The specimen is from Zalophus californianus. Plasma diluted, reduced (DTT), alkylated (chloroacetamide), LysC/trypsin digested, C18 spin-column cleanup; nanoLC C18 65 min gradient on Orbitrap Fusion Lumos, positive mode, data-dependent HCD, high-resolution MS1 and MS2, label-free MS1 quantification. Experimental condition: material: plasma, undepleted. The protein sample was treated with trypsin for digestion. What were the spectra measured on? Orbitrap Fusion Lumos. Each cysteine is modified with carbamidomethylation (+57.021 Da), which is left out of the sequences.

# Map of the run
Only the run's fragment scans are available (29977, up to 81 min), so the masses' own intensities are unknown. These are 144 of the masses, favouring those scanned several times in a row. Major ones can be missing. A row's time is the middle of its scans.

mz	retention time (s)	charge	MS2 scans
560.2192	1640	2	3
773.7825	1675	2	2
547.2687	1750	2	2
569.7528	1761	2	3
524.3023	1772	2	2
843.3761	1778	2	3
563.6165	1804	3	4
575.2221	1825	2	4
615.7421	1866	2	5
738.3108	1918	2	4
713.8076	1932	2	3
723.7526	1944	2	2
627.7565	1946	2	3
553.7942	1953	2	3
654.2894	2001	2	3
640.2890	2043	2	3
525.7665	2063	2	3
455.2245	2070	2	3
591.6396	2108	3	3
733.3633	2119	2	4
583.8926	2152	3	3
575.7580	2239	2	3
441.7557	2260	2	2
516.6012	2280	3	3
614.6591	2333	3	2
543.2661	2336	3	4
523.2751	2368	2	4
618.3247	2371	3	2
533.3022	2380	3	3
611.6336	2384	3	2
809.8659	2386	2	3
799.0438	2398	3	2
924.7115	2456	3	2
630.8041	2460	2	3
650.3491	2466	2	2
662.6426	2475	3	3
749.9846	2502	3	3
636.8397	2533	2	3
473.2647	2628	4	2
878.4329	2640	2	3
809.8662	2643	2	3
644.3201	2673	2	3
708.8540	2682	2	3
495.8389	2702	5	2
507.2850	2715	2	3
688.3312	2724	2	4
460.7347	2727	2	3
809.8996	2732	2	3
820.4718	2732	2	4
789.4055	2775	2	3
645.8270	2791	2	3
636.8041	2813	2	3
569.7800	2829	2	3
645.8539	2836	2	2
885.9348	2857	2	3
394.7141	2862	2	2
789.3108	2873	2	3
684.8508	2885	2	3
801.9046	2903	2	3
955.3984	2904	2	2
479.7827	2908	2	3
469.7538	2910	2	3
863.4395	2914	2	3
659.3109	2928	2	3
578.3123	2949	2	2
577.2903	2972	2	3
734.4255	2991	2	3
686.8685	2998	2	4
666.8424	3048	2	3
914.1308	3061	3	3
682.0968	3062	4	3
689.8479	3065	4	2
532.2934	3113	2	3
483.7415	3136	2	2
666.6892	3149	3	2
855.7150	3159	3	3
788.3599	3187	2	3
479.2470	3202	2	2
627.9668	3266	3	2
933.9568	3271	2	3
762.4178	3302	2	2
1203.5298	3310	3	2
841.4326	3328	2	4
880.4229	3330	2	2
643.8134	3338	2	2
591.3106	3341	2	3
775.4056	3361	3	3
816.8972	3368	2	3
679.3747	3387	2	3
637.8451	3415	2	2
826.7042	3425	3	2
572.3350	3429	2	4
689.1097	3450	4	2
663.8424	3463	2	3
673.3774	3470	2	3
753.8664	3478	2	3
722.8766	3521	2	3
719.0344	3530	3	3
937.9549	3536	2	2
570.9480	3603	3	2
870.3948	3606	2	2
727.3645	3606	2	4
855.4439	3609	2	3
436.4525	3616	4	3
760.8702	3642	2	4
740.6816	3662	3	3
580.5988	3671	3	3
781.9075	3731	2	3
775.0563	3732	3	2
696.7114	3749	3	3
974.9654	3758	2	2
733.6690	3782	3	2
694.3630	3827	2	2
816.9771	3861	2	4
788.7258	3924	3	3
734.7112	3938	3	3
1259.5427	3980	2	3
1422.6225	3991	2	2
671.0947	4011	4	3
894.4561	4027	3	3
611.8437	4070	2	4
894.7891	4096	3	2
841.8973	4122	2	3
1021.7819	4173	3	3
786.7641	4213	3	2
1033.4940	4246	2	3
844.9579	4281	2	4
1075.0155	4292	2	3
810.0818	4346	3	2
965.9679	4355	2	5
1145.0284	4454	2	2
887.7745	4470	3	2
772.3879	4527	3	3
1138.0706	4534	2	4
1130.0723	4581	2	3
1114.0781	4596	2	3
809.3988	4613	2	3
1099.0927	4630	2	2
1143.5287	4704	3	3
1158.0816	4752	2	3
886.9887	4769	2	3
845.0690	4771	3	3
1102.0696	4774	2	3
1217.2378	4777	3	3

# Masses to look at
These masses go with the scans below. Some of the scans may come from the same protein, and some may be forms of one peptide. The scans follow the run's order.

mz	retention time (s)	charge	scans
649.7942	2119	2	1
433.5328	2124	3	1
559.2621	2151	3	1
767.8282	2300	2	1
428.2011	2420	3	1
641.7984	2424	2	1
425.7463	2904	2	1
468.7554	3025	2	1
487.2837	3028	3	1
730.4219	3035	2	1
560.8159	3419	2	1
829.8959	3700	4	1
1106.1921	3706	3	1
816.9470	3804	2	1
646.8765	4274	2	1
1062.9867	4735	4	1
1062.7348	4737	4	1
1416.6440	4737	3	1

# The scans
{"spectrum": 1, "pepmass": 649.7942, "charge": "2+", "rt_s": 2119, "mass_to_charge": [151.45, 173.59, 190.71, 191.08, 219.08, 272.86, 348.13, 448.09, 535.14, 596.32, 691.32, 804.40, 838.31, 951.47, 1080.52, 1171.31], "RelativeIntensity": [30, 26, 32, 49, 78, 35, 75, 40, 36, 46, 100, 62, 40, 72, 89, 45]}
Explained peaks:
691.32 → y5
804.40 → y6
951.47 → y7
1080.52 → y8
219.08 → b2
348.13 → b3
191.08 → a2
Best hit: M(ox)AEFLYEHSR
Conf.: fairly confident

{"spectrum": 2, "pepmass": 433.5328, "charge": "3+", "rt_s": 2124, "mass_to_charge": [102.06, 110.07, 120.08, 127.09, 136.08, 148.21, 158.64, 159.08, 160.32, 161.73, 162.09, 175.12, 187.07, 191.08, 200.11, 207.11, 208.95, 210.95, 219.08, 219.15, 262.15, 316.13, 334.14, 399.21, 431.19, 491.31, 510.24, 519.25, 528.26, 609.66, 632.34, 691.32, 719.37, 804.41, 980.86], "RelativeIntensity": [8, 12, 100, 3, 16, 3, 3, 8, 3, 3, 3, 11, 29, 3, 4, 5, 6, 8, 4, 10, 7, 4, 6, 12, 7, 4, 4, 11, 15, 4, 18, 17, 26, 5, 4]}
The same neutral mass as scan 1, at another charge and at about the same time. Recurring here: that scan's b2, y5 and y6.
Explained peaks:
175.12 → y1
262.15 → y2
399.21 → y3
200.11 → y3++
528.26 → y4
691.32 → y5
804.41 → y6
219.08 → b2
510.24 → y4-H2O
431.19 → b4-CH4SO
191.08 → a2
102.06 → imm E
110.07 → imm H
120.08 → imm F
136.08 → imm Y
Best hit: M(ox)AEFLYEHSR
Conf.: confident

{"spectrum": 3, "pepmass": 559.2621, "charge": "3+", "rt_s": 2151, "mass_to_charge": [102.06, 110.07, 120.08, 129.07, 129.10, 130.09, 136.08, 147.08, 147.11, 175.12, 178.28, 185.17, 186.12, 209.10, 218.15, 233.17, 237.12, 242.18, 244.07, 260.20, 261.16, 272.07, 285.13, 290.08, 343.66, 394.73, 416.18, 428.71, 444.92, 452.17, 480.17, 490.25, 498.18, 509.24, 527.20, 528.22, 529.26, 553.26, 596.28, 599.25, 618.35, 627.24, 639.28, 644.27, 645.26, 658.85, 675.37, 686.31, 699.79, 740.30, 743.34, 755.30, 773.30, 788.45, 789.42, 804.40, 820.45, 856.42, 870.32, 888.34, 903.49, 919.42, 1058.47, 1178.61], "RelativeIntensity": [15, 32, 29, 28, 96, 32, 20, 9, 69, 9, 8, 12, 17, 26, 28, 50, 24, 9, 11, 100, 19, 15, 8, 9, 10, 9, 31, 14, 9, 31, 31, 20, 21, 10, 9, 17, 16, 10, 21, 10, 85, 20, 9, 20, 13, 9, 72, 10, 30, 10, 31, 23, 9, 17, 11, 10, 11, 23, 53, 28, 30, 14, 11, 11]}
Explained peaks:
147.11 → y1
260.20 → y2
490.25 → y4
618.35 → y5
675.37 → y6
788.45 → y7
394.73 → y7++
903.49 → y8
1178.61 → y10
290.08 → b2
498.18 → b4
773.30 → b6
888.34 → b7
129.10 → y1-H2O
130.09 → y1-NH3
272.07 → b2-H2O
480.17 → b4-H2O
627.24 → b5-H2O
755.30 → b6-H2O
870.32 → b7-H2O
699.79 → b12-H2O++
102.06 → a1
553.26 → parent-H2O+++
186.12 → int GK
209.10 → int AH
285.13 → int HF
416.18 → int GKDD
528.22 → int HFQD
110.07 → imm H
120.08 → imm F
Best hit: ECAHFQDLGKDDLK
Conf.: confident

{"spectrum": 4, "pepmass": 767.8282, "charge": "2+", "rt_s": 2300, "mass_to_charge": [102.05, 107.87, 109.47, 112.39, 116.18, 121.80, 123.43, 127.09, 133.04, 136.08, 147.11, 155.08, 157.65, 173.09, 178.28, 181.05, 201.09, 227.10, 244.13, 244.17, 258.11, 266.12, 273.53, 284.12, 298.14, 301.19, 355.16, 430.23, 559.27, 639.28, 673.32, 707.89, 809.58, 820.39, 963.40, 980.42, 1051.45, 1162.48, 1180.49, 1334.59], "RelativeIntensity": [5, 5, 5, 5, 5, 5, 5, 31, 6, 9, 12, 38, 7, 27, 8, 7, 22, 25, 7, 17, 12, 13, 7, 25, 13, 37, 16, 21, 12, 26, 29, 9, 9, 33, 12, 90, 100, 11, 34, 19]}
Explained peaks:
147.11 → y1
244.17 → y2
301.19 → y3
430.23 → y4
559.27 → y5
673.32 → y6
820.39 → y7
980.42 → y8
1051.45 → y9
1180.49 → y10
639.28 → y11++
1334.59 → y12
201.09 → b2
258.11 → b3
355.16 → b4
963.40 → y8-NH3
1162.48 → y10-H2O
173.09 → a2
127.09 → int GP-CO
155.08 → int GP
227.10 → int PE
284.12 → int EGP
298.14 → int PEA
102.05 → imm E
133.04 → imm C(cam)
Best hit: AEGPEACFNEEGPK
Conf.: confident

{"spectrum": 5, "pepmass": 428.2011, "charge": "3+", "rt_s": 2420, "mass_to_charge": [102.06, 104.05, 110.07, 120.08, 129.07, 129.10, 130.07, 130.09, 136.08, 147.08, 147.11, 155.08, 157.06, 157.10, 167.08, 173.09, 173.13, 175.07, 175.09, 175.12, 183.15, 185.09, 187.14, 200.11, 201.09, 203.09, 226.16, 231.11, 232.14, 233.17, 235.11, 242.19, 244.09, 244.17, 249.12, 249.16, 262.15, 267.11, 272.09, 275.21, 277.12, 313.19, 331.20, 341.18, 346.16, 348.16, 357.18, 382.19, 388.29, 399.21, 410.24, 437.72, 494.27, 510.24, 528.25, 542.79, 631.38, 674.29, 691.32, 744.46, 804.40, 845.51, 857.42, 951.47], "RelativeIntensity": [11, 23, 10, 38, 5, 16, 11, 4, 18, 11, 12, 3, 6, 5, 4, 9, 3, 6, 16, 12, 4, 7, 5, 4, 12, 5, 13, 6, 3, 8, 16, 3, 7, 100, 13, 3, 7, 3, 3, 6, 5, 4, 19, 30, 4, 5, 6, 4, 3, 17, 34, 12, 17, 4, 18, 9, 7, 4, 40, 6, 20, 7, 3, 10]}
Relative to scan 1, this peptide measures about 15.99 Da lighter. Shared peaks include scan 1's y5, y6 and y7. Shifted by that mass: scan 1's b2 to 203.09.
Explained peaks:
175.12 → y1
262.15 → y2
399.21 → y3
200.11 → y3++
528.25 → y4
691.32 → y5
346.16 → y5++
804.40 → y6
951.47 → y7
203.09 → b2
382.19 → y3-NH3
510.24 → y4-H2O
674.29 → y5-NH3
175.09 → a2
348.16 → int AEF
102.06 → imm E
104.05 → imm M
110.07 → imm H
120.08 → imm F
136.08 → imm Y
Best hit: MAEFLYEHSR
Conf.: confident

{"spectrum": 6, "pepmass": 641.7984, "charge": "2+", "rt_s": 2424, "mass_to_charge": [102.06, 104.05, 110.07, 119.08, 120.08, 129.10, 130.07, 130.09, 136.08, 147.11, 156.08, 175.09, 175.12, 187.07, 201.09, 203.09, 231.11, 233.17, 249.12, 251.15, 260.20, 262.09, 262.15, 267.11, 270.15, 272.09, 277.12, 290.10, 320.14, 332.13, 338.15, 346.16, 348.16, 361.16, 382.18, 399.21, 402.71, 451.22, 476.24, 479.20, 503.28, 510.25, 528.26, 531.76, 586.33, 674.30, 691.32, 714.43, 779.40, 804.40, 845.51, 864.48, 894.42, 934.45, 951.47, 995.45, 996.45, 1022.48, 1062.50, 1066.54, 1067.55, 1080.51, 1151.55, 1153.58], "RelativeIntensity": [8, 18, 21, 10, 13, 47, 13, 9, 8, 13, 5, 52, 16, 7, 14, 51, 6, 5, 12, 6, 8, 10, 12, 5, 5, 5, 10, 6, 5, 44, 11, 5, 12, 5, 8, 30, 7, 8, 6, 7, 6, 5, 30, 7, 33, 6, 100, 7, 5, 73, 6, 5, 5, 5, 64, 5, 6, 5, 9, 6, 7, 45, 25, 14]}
Same neutral mass as scan 5, in a different charge state and at about the same time. Recurring here: scan 5's y1, y2, y3, y4, y5, y5++, y6 and y7.
Explained peaks:
175.12 → y1
262.15 → y2
399.21 → y3
528.26 → y4
691.32 → y5
346.16 → y5++
804.40 → y6
402.71 → y6++
951.47 → y7
476.24 → y7++
1080.51 → y8
1151.55 → y9
203.09 → b2
332.13 → b3
479.20 → b4
382.18 → y3-NH3
510.25 → y4-H2O
934.45 → y7-NH3
1062.50 → y8-H2O
531.76 → y8-H2O++
175.09 → a2
201.09 → int AE
249.12 → int EF-CO
267.11 → int EH
277.12 → int EF
348.16 → int AEF
102.06 → imm E
104.05 → imm M
110.07 → imm H
120.08 → imm F
136.08 → imm Y
Best hit: MAEFLYEHSR
Conf.: confident

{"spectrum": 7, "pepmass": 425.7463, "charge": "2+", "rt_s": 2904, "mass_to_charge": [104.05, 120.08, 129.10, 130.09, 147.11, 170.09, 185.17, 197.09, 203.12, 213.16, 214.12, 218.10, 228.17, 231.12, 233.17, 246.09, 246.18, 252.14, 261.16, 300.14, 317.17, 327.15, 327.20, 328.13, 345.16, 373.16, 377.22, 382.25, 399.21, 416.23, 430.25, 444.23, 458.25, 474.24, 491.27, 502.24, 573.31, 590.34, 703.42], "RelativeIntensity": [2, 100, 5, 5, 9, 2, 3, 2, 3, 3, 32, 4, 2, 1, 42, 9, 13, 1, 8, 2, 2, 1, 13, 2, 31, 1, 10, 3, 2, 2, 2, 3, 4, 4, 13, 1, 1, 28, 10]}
Explained peaks:
147.11 → y1
246.18 → y2
377.22 → y3
491.27 → y4
590.34 → y5
703.42 → y6
261.16 → b2
129.10 → y1-H2O
130.09 → y1-NH3
228.17 → y2-H2O
474.24 → y4-NH3
573.31 → y5-NH3
233.17 → a2
185.17 → int LV-CO
203.12 → int MV-CO
213.16 → int LV
214.12 → int VN
218.10 → int NM-CO
231.12 → int MV
246.09 → int NM
327.20 → int LVN
345.16 → int VNM
444.23 → int VNMV
458.25 → int LVNM
104.05 → imm M
120.08 → imm F
Best hit: FLVNMVK
Conf.: confident

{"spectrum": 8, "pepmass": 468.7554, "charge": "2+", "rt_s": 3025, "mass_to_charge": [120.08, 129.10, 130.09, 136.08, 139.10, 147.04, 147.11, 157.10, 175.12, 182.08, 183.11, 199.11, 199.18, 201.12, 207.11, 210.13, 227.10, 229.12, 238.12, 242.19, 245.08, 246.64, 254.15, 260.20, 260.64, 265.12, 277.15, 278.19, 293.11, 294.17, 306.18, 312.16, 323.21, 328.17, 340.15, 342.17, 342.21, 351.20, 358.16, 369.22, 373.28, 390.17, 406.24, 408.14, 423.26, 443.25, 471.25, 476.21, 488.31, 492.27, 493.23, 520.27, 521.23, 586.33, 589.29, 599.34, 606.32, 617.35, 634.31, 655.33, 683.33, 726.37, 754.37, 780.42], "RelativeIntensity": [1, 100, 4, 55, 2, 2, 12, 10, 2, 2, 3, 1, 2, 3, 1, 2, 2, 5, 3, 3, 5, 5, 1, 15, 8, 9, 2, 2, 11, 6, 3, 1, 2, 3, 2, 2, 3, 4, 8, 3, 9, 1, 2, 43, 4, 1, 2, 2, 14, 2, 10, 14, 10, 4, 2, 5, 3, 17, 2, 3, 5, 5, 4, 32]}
Explained peaks:
147.11 → y1
260.20 → y2
373.28 → y3
488.31 → y4
617.35 → y5
780.42 → y6
157.10 → b2
130.09 → y1-NH3
242.19 → y2-H2O
599.34 → y5-H2O
129.10 → a2
201.12 → int DL-CO
229.12 → int DL
245.08 → int ED
265.12 → int YE-CO
293.11 → int YE
340.15 → int EDL-H2O
342.21 → int DLL
358.16 → int EDL
408.14 → int YED
471.25 → int EDLL
521.23 → int YEDL
136.08 → imm Y
Best hit: GVYEDLLK
Conf.: confident

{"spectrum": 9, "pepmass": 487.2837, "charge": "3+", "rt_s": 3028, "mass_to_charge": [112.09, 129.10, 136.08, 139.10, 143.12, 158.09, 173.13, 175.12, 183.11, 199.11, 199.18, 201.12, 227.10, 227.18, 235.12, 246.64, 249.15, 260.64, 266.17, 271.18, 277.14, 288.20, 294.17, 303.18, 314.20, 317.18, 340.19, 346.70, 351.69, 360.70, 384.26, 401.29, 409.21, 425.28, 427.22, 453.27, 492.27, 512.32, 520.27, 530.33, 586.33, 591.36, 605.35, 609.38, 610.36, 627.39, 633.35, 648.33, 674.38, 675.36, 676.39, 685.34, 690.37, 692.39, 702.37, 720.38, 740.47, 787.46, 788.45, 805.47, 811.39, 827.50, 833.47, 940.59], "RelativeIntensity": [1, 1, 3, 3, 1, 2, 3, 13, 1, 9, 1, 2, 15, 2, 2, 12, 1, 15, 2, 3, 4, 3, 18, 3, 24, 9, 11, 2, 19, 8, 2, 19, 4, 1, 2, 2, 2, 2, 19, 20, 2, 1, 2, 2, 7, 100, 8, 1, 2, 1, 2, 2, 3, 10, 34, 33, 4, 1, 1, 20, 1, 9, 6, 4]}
Explained peaks:
175.12 → y1
288.20 → y2
401.29 → y3
530.33 → y4
627.39 → y5
314.20 → y5++
740.47 → y6
827.50 → y7
940.59 → y8
294.17 → b2
520.27 → b4
260.64 → b4++
633.35 → b5
317.18 → b5++
720.38 → b6
360.70 → b6++
833.47 → b7
158.09 → y1-NH3
271.18 → y2-NH3
384.26 → y3-NH3
512.32 → y4-H2O
609.38 → y5-H2O
610.36 → y5-NH3
277.14 → b2-NH3
702.37 → b6-H2O
351.69 → b6-H2O++
266.17 → a2
492.27 → a4
605.35 → a5
692.39 → a6
805.47 → a7
173.13 → int LS-CO
183.11 → int LS-H2O
199.11 → int PE-CO
199.18 → int LL-CO
201.12 → int LS
227.10 → int PE
227.18 → int LL
235.12 → int HP
340.19 → int PEL
427.22 → int PELS
453.27 → int IPEL
112.09 → imm R-NH3
Best hit: RHPELSIPELLR
Conf.: confident

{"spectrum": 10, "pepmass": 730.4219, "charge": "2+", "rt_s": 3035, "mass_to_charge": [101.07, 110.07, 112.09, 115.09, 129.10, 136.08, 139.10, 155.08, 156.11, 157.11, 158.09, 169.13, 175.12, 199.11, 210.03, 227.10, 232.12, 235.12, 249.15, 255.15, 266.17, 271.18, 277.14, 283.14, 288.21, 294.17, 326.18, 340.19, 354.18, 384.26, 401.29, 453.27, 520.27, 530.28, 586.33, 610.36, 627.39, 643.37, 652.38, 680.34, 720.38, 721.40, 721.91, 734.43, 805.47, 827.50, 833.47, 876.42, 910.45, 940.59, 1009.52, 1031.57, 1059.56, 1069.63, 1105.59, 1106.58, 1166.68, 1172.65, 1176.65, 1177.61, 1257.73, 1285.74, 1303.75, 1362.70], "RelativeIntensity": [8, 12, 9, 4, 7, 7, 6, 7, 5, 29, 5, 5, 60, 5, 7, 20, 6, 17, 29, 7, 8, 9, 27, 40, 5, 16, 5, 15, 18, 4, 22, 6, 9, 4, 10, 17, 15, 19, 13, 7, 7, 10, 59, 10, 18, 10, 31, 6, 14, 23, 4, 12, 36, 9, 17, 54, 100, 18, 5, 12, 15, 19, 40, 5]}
Same neutral mass as scan 9, in a different charge state and at about the same time. Shared peaks include scan 9's b6, b7, y1, y2, y3, y5, y7 and y8.
Explained peaks:
175.12 → y1
288.21 → y2
401.29 → y3
627.39 → y5
827.50 → y7
940.59 → y8
1069.63 → y9
1166.68 → y10
1303.75 → y11
652.38 → y11++
294.17 → b2
520.27 → b4
720.38 → b6
833.47 → b7
1059.56 → b9
530.28 → b9++
1172.65 → b10
1285.74 → b11
643.37 → b11++
157.11 → y1-H2O
158.09 → y1-NH3
271.18 → y2-NH3
384.26 → y3-NH3
610.36 → y5-NH3
277.14 → b2-NH3
266.17 → a2
805.47 → a7
1031.57 → a9
721.91 → parent-NH3++
199.11 → int PE-CO
227.10 → int PE
235.12 → int HP
340.19 → int PEL
453.27 → int IPEL
110.07 → imm H
112.09 → imm R-NH3
Best hit: RHPELSIPELLR
Conf.: confident

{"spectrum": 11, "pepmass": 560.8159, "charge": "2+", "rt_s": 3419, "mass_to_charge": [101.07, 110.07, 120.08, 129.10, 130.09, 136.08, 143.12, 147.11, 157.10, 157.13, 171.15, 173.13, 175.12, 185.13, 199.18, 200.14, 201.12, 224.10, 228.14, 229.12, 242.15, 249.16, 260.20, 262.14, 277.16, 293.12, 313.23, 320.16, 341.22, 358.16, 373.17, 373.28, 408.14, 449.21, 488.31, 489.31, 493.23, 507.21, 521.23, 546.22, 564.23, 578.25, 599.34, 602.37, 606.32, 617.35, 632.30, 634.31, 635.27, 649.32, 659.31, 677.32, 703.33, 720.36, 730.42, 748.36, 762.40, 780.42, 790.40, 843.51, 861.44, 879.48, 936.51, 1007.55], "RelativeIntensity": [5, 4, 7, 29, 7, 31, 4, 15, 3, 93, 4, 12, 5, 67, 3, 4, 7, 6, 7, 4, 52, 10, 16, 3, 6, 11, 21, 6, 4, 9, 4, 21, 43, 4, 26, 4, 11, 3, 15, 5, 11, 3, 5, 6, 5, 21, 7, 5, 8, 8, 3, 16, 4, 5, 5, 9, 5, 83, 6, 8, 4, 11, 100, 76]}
Compared with scan 8, the neutral mass is about 184.12 Da heavier. Recurring here: that scan's y1, y2, y3, y4, y5 and y6. Moved by the same mass: that scan's b2 to 341.22 (b4 here).
Explained peaks:
147.11 → y1
260.20 → y2
373.28 → y3
488.31 → y4
617.35 → y5
780.42 → y6
879.48 → y7
936.51 → y8
1007.55 → y9
185.13 → b2
242.15 → b3
341.22 → b4
748.36 → b7
861.44 → b8
129.10 → y1-H2O
130.09 → y1-NH3
599.34 → y5-H2O
157.13 → a2
313.23 → a4
720.36 → a7
157.10 → int GV
201.12 → int DL-CO
228.14 → int AGV
229.12 → int DL
293.12 → int YE
320.16 → int GVY
358.16 → int EDL
408.14 → int YED
449.21 → int GVYE
507.21 → int VYED
521.23 → int YEDL
136.08 → imm Y
Best hit: IAGVYEDLLK
Conf.: confident

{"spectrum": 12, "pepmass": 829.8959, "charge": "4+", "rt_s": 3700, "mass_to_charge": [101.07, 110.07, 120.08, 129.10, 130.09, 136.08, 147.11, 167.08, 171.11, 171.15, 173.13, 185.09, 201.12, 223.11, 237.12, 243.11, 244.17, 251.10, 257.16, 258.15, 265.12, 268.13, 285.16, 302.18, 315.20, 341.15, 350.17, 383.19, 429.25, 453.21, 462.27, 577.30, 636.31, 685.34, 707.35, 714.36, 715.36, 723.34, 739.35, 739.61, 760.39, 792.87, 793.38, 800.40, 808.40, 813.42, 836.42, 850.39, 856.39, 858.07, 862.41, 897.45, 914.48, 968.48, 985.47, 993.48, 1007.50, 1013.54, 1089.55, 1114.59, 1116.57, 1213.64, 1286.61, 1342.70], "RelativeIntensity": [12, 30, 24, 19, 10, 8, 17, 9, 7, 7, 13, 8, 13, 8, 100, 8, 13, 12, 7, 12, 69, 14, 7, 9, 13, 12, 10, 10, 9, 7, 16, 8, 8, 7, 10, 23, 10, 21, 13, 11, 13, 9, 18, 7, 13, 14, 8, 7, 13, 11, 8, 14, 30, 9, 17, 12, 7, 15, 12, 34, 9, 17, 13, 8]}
Explained peaks:
147.11 → y1
760.39 → y6
897.45 → y7
968.48 → y8
685.34 → y11++
793.38 → y13++
265.12 → b2
129.10 → y1-H2O
130.09 → y1-NH3
257.16 → y2-H2O
258.15 → y2-NH3
237.12 → a2
341.15 → int PQD
383.19 → int PPST
101.07 → imm Q
110.07 → imm H
120.08 → imm F
136.08 → imm Y
Best hit: TYVPPSTPQDLFTFHTDLCQAHNEELQK
Conf.: fairly confident
Further peaks fit a co-eluting peptide: LGNQETVVLEAHDLNQNTEVTVTVHDFPAK (4+), giving b2 171.11, b3 285.16, y3 315.20, y4 462.27, y5 577.30, y6 714.36, y8 914.48, y9 1013.54, y10 1114.59, y12 1342.70

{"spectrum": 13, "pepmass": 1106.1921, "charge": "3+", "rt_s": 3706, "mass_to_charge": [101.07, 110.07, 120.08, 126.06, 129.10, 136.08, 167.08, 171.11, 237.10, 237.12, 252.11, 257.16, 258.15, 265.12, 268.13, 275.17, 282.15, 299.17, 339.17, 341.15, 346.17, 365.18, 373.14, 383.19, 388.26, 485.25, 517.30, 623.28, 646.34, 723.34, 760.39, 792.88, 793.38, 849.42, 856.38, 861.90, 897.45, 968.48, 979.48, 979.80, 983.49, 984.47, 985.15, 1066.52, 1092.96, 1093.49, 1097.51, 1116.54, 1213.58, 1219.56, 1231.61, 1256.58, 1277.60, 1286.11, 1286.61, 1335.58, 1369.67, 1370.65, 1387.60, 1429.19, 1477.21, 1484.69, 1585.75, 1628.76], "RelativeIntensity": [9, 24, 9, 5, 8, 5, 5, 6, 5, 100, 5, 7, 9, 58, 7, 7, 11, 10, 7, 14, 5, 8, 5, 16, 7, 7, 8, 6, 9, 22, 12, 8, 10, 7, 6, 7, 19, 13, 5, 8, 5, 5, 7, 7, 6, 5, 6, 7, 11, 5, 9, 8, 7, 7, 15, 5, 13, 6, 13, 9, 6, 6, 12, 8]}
Same neutral mass as scan 12, at another charge and at about the same time. Recurring here: scan 12's b2, y6, y7, y8 and y13++.
Explained peaks:
275.17 → y2
388.26 → y3
517.30 → y4
646.34 → y5
760.39 → y6
897.45 → y7
968.48 → y8
1256.58 → y10
1369.67 → y11
1484.69 → y12
1585.75 → y13
793.38 → y13++
861.90 → y14++
1286.11 → y21++
1477.21 → y25++
265.12 → b2
129.10 → y1-H2O
257.16 → y2-H2O
258.15 → y2-NH3
1277.60 → y21-NH3++
346.17 → b3-H2O
237.12 → a2
252.11 → int HN
282.15 → int PPS
341.15 → int PQD
373.14 → int NEE
383.19 → int PPST
101.07 → imm Q
110.07 → imm H
120.08 → imm F
136.08 → imm Y
1286.61 → y21++ 13C
Best hit: TYVPPSTPQDLFTFHTDLCQAHNEELQK
Conf.: confident

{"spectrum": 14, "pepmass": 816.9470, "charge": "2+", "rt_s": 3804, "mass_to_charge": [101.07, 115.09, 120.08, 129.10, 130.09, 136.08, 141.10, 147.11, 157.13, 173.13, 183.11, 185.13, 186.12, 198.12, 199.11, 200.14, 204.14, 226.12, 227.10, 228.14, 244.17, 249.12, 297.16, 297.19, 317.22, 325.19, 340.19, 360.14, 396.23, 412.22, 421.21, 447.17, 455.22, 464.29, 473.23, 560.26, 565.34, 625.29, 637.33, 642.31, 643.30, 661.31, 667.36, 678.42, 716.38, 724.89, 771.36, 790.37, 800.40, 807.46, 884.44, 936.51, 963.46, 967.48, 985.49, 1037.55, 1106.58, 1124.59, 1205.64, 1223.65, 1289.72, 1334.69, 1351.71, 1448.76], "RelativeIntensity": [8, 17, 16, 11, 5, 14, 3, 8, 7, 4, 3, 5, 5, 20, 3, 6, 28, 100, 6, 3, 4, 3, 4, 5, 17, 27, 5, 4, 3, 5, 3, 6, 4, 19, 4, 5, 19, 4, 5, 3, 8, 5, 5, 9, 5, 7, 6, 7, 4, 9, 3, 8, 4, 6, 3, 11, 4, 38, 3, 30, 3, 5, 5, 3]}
Explained peaks:
147.11 → y1
204.14 → y2
317.22 → y3
464.29 → y4
565.34 → y5
678.42 → y6
807.46 → y7
936.51 → y8
1037.55 → y9
1124.59 → y10
1223.65 → y11
1351.71 → y12
1448.76 → y13
724.89 → y13++
185.13 → b2
129.10 → y1-H2O
130.09 → y1-NH3
186.12 → y2-H2O
1106.58 → y10-H2O
1205.64 → y11-H2O
1334.69 → y12-NH3
667.36 → y12-H2O++
716.38 → y13-NH3++
157.13 → a2
198.12 → int PQ-CO
200.14 → int QV-CO
226.12 → int PQ
228.14 → int QV
249.12 → int TF
297.16 → int APQ
325.19 → int PQV
360.14 → int TEE
396.23 → int APQV
412.22 → int PQVS
447.17 → int STEE
642.31 → int PQVSTE
101.07 → imm Q
120.08 → imm F
Best hit: IAPQVSTEELTFLGK
Conf.: confident

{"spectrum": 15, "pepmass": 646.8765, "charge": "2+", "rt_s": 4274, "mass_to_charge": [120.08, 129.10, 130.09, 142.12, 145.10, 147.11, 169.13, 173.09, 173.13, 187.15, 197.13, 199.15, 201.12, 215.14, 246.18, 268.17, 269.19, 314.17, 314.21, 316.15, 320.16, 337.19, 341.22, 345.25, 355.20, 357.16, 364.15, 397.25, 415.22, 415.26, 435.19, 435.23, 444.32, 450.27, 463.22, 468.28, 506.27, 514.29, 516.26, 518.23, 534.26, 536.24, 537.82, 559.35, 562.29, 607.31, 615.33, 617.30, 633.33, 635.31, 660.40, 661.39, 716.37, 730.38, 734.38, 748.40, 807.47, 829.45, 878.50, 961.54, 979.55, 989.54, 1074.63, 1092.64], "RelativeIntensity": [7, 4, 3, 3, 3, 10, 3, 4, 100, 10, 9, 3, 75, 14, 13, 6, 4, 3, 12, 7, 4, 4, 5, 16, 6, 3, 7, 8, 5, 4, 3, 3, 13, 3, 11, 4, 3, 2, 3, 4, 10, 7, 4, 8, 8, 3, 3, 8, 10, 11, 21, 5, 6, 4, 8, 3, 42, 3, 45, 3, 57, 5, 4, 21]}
Explained peaks:
147.11 → y1
246.18 → y2
345.25 → y3
444.32 → y4
559.35 → y5
660.40 → y6
807.47 → y7
878.50 → y8
979.55 → y9
1092.64 → y10
201.12 → b2
314.21 → b3
129.10 → y1-H2O
130.09 → y1-NH3
961.54 → y9-H2O
1074.63 → y10-H2O
537.82 → y10-H2O++
397.25 → b4-H2O
468.28 → b5-H2O
173.13 → a2
145.10 → int TA-CO
173.09 → int TA
187.15 → int LT-CO
197.13 → int LT-H2O
199.15 → int VV
215.14 → int LT
314.17 → int DVV
316.15 → int TDV
320.16 → int TAF
364.15 → int FTD
415.22 → int TDVV
435.19 → int AFTD
463.22 → int FTDV
120.08 → imm F
Best hit: SLLTAFTDVVVK
Conf.: confident

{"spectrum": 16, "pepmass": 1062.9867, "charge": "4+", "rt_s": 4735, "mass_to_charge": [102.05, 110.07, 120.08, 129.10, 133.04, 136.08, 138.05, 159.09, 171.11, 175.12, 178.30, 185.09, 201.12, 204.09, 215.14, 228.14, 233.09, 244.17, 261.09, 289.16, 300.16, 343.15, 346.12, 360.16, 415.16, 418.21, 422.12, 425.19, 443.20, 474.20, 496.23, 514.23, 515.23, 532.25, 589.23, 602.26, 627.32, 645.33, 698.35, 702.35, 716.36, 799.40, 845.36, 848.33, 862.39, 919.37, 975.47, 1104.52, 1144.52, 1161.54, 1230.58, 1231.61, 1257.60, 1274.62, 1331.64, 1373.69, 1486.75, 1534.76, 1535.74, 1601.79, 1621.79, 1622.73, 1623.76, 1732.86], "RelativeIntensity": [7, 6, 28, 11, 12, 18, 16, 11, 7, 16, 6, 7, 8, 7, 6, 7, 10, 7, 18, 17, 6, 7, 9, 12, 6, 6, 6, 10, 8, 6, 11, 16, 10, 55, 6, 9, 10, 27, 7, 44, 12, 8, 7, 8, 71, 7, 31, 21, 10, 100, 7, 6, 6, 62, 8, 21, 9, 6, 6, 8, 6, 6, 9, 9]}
Explained peaks:
175.12 → y1
289.16 → y2
418.21 → y3
702.35 → y6
862.39 → y7
975.47 → y8
1104.52 → y9
1161.54 → y10
1274.62 → y11
1373.69 → y12
1601.79 → y14
1732.86 → y15
261.09 → b2
360.16 → b3
532.25 → b5
645.33 → b6
716.36 → b7
845.36 → y7-NH3
1144.52 → y10-NH3
1257.60 → y11-NH3
443.20 → b4-H2O
514.23 → b5-H2O
627.32 → b6-H2O
698.35 → b7-H2O
799.40 → b8-H2O
102.05 → a1
233.09 → a2
171.11 → int LG
201.12 → int VT
215.14 → int TL
228.14 → int NL
300.16 → int LGE
346.12 → int SEE
422.12 → int TCC
474.20 → int DNLM
120.08 → imm F
133.04 → imm C(cam)
Best hit: EMVTALATCCTLSEEFACVDNLMDLVLGELCGINENR as its M+1 isotope
Conf.: fairly confident

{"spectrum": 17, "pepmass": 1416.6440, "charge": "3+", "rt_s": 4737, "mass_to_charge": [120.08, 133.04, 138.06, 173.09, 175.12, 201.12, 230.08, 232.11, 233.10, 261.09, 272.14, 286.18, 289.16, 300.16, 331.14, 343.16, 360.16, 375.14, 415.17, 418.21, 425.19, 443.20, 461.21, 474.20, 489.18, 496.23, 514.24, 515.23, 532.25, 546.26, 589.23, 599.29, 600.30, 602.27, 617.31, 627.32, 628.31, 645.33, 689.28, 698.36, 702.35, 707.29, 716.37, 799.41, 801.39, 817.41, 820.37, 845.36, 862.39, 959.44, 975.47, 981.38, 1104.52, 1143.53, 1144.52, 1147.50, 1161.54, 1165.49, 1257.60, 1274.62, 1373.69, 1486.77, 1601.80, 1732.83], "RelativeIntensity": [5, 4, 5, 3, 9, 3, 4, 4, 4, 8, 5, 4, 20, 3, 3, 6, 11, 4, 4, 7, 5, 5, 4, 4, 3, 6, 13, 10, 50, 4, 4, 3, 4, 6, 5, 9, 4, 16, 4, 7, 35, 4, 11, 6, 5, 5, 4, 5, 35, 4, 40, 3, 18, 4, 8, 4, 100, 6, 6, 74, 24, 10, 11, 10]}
Explained peaks:
175.12 → y1
289.16 → y2
418.21 → y3
702.35 → y6
862.39 → y7
975.47 → y8
1104.52 → y9
1161.54 → y10
1274.62 → y11
1373.69 → y12
1486.77 → y13
1601.80 → y14
1732.83 → y15
261.09 → b2
360.16 → b3
461.21 → b4
532.25 → b5
645.33 → b6
716.37 → b7
817.41 → b8
272.14 → y2-NH3
515.23 → y4-NH3
845.36 → y7-NH3
1143.53 → y10-H2O
1144.52 → y10-NH3
1257.60 → y11-NH3
443.20 → b4-H2O
514.24 → b5-H2O
627.32 → b6-H2O
698.36 → b7-H2O
799.41 → b8-H2O
959.44 → b9-H2O
233.10 → a2
173.09 → int TA
201.12 → int VT
230.08 → int DN
286.18 → int TAL
300.16 → int LGE
331.14 → int ACV
343.16 → int DNL
375.14 → int CVD
489.18 → int CVDN
120.08 → imm F
133.04 → imm C(cam)
Best hit: EMVTALATCCTLSEEFACVDNLMDLVLGELCGINENR
Conf.: confident

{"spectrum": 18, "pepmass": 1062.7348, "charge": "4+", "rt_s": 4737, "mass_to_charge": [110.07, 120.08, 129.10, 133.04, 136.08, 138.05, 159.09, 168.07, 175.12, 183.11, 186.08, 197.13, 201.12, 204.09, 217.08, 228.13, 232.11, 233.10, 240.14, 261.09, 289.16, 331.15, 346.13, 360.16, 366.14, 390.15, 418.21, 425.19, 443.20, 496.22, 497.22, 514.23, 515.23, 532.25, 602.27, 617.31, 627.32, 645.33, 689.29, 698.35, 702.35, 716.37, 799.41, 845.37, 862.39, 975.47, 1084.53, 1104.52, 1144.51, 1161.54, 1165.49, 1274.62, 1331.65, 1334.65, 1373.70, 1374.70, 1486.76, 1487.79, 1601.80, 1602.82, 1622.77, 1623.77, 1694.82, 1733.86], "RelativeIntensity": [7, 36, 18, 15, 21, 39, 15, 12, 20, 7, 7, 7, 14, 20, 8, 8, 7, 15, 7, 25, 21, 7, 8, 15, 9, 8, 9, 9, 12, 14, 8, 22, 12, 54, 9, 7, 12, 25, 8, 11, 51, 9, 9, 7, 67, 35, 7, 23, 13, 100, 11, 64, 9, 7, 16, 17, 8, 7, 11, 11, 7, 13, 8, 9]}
Same neutral mass as scan 17, in a different charge state and at about the same time. The peaks in common include scan 17's y7, y8, y9, y10, y11, y12, y13 and y14.
Explained peaks:
175.12 → y1
289.16 → y2
418.21 → y3
702.35 → y6
862.39 → y7
975.47 → y8
1104.52 → y9
1161.54 → y10
1274.62 → y11
1373.70 → y12
1486.76 → y13
1601.80 → y14
261.09 → b2
360.16 → b3
532.25 → b5
645.33 → b6
716.37 → b7
515.23 → y4-NH3
845.37 → y7-NH3
1144.51 → y10-NH3
443.20 → b4-H2O
514.23 → b5-H2O
627.32 → b6-H2O
698.35 → b7-H2O
799.41 → b8-H2O
233.10 → a2
183.11 → int VT-H2O
201.12 → int VT
217.08 → int SE
228.13 → int NL
331.15 → int ACV
346.13 → int SEE
120.08 → imm F
133.04 → imm C(cam)
1374.70 → y12 13C
Best hit: EMVTALATCCTLSEEFACVDNLMDLVLGELCGINENR
Conf.: fairly confident

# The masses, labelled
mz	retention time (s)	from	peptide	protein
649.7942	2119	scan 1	M(ox)AEFLYEHSR	AFM
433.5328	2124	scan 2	M(ox)AEFLYEHSR	AFM
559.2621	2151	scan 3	ECAHFQDLGKDDLK	AFM
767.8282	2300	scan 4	AEGPEACFNEEGPK	AFM
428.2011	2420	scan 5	MAEFLYEHSR	AFM
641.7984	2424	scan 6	MAEFLYEHSR	AFM
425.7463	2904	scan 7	FLVNMVK	AFM
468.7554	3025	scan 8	GVYEDLLK	AFM
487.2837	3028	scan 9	RHPELSIPELLR	AFM
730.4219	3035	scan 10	RHPELSIPELLR	AFM
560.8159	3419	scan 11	IAGVYEDLLK	AFM
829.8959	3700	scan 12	TYVPPSTPQDLFTFHTDLCQAHNEELQK	AFM
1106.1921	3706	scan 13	TYVPPSTPQDLFTFHTDLCQAHNEELQK	AFM
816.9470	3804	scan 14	IAPQVSTEELTFLGK	AFM
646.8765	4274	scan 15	SLLTAFTDVVVK	AFM
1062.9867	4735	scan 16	EMVTALATCCTLSEEFACVDNLMDLVLGELCGINENR as its M+1 isotope	AFM
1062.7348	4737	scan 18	EMVTALATCCTLSEEFACVDNLMDLVLGELCGINENR	AFM
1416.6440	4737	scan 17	EMVTALATCCTLSEEFACVDNLMDLVLGELCGINENR	AFM

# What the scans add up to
- Scans 1, 2, 3, 4, 5, 6, 7, 8, 9, 10, 11, 12, 13, 14, 15, 16, 17 and 18: 11 peptides of Afamin isoform X1 (AFM, A0A6J2DHZ3). These scans cover residues 351-382, 415-428, 438-489, 518-545, 550-556, 568-579 and 583-596 of its 604 residues.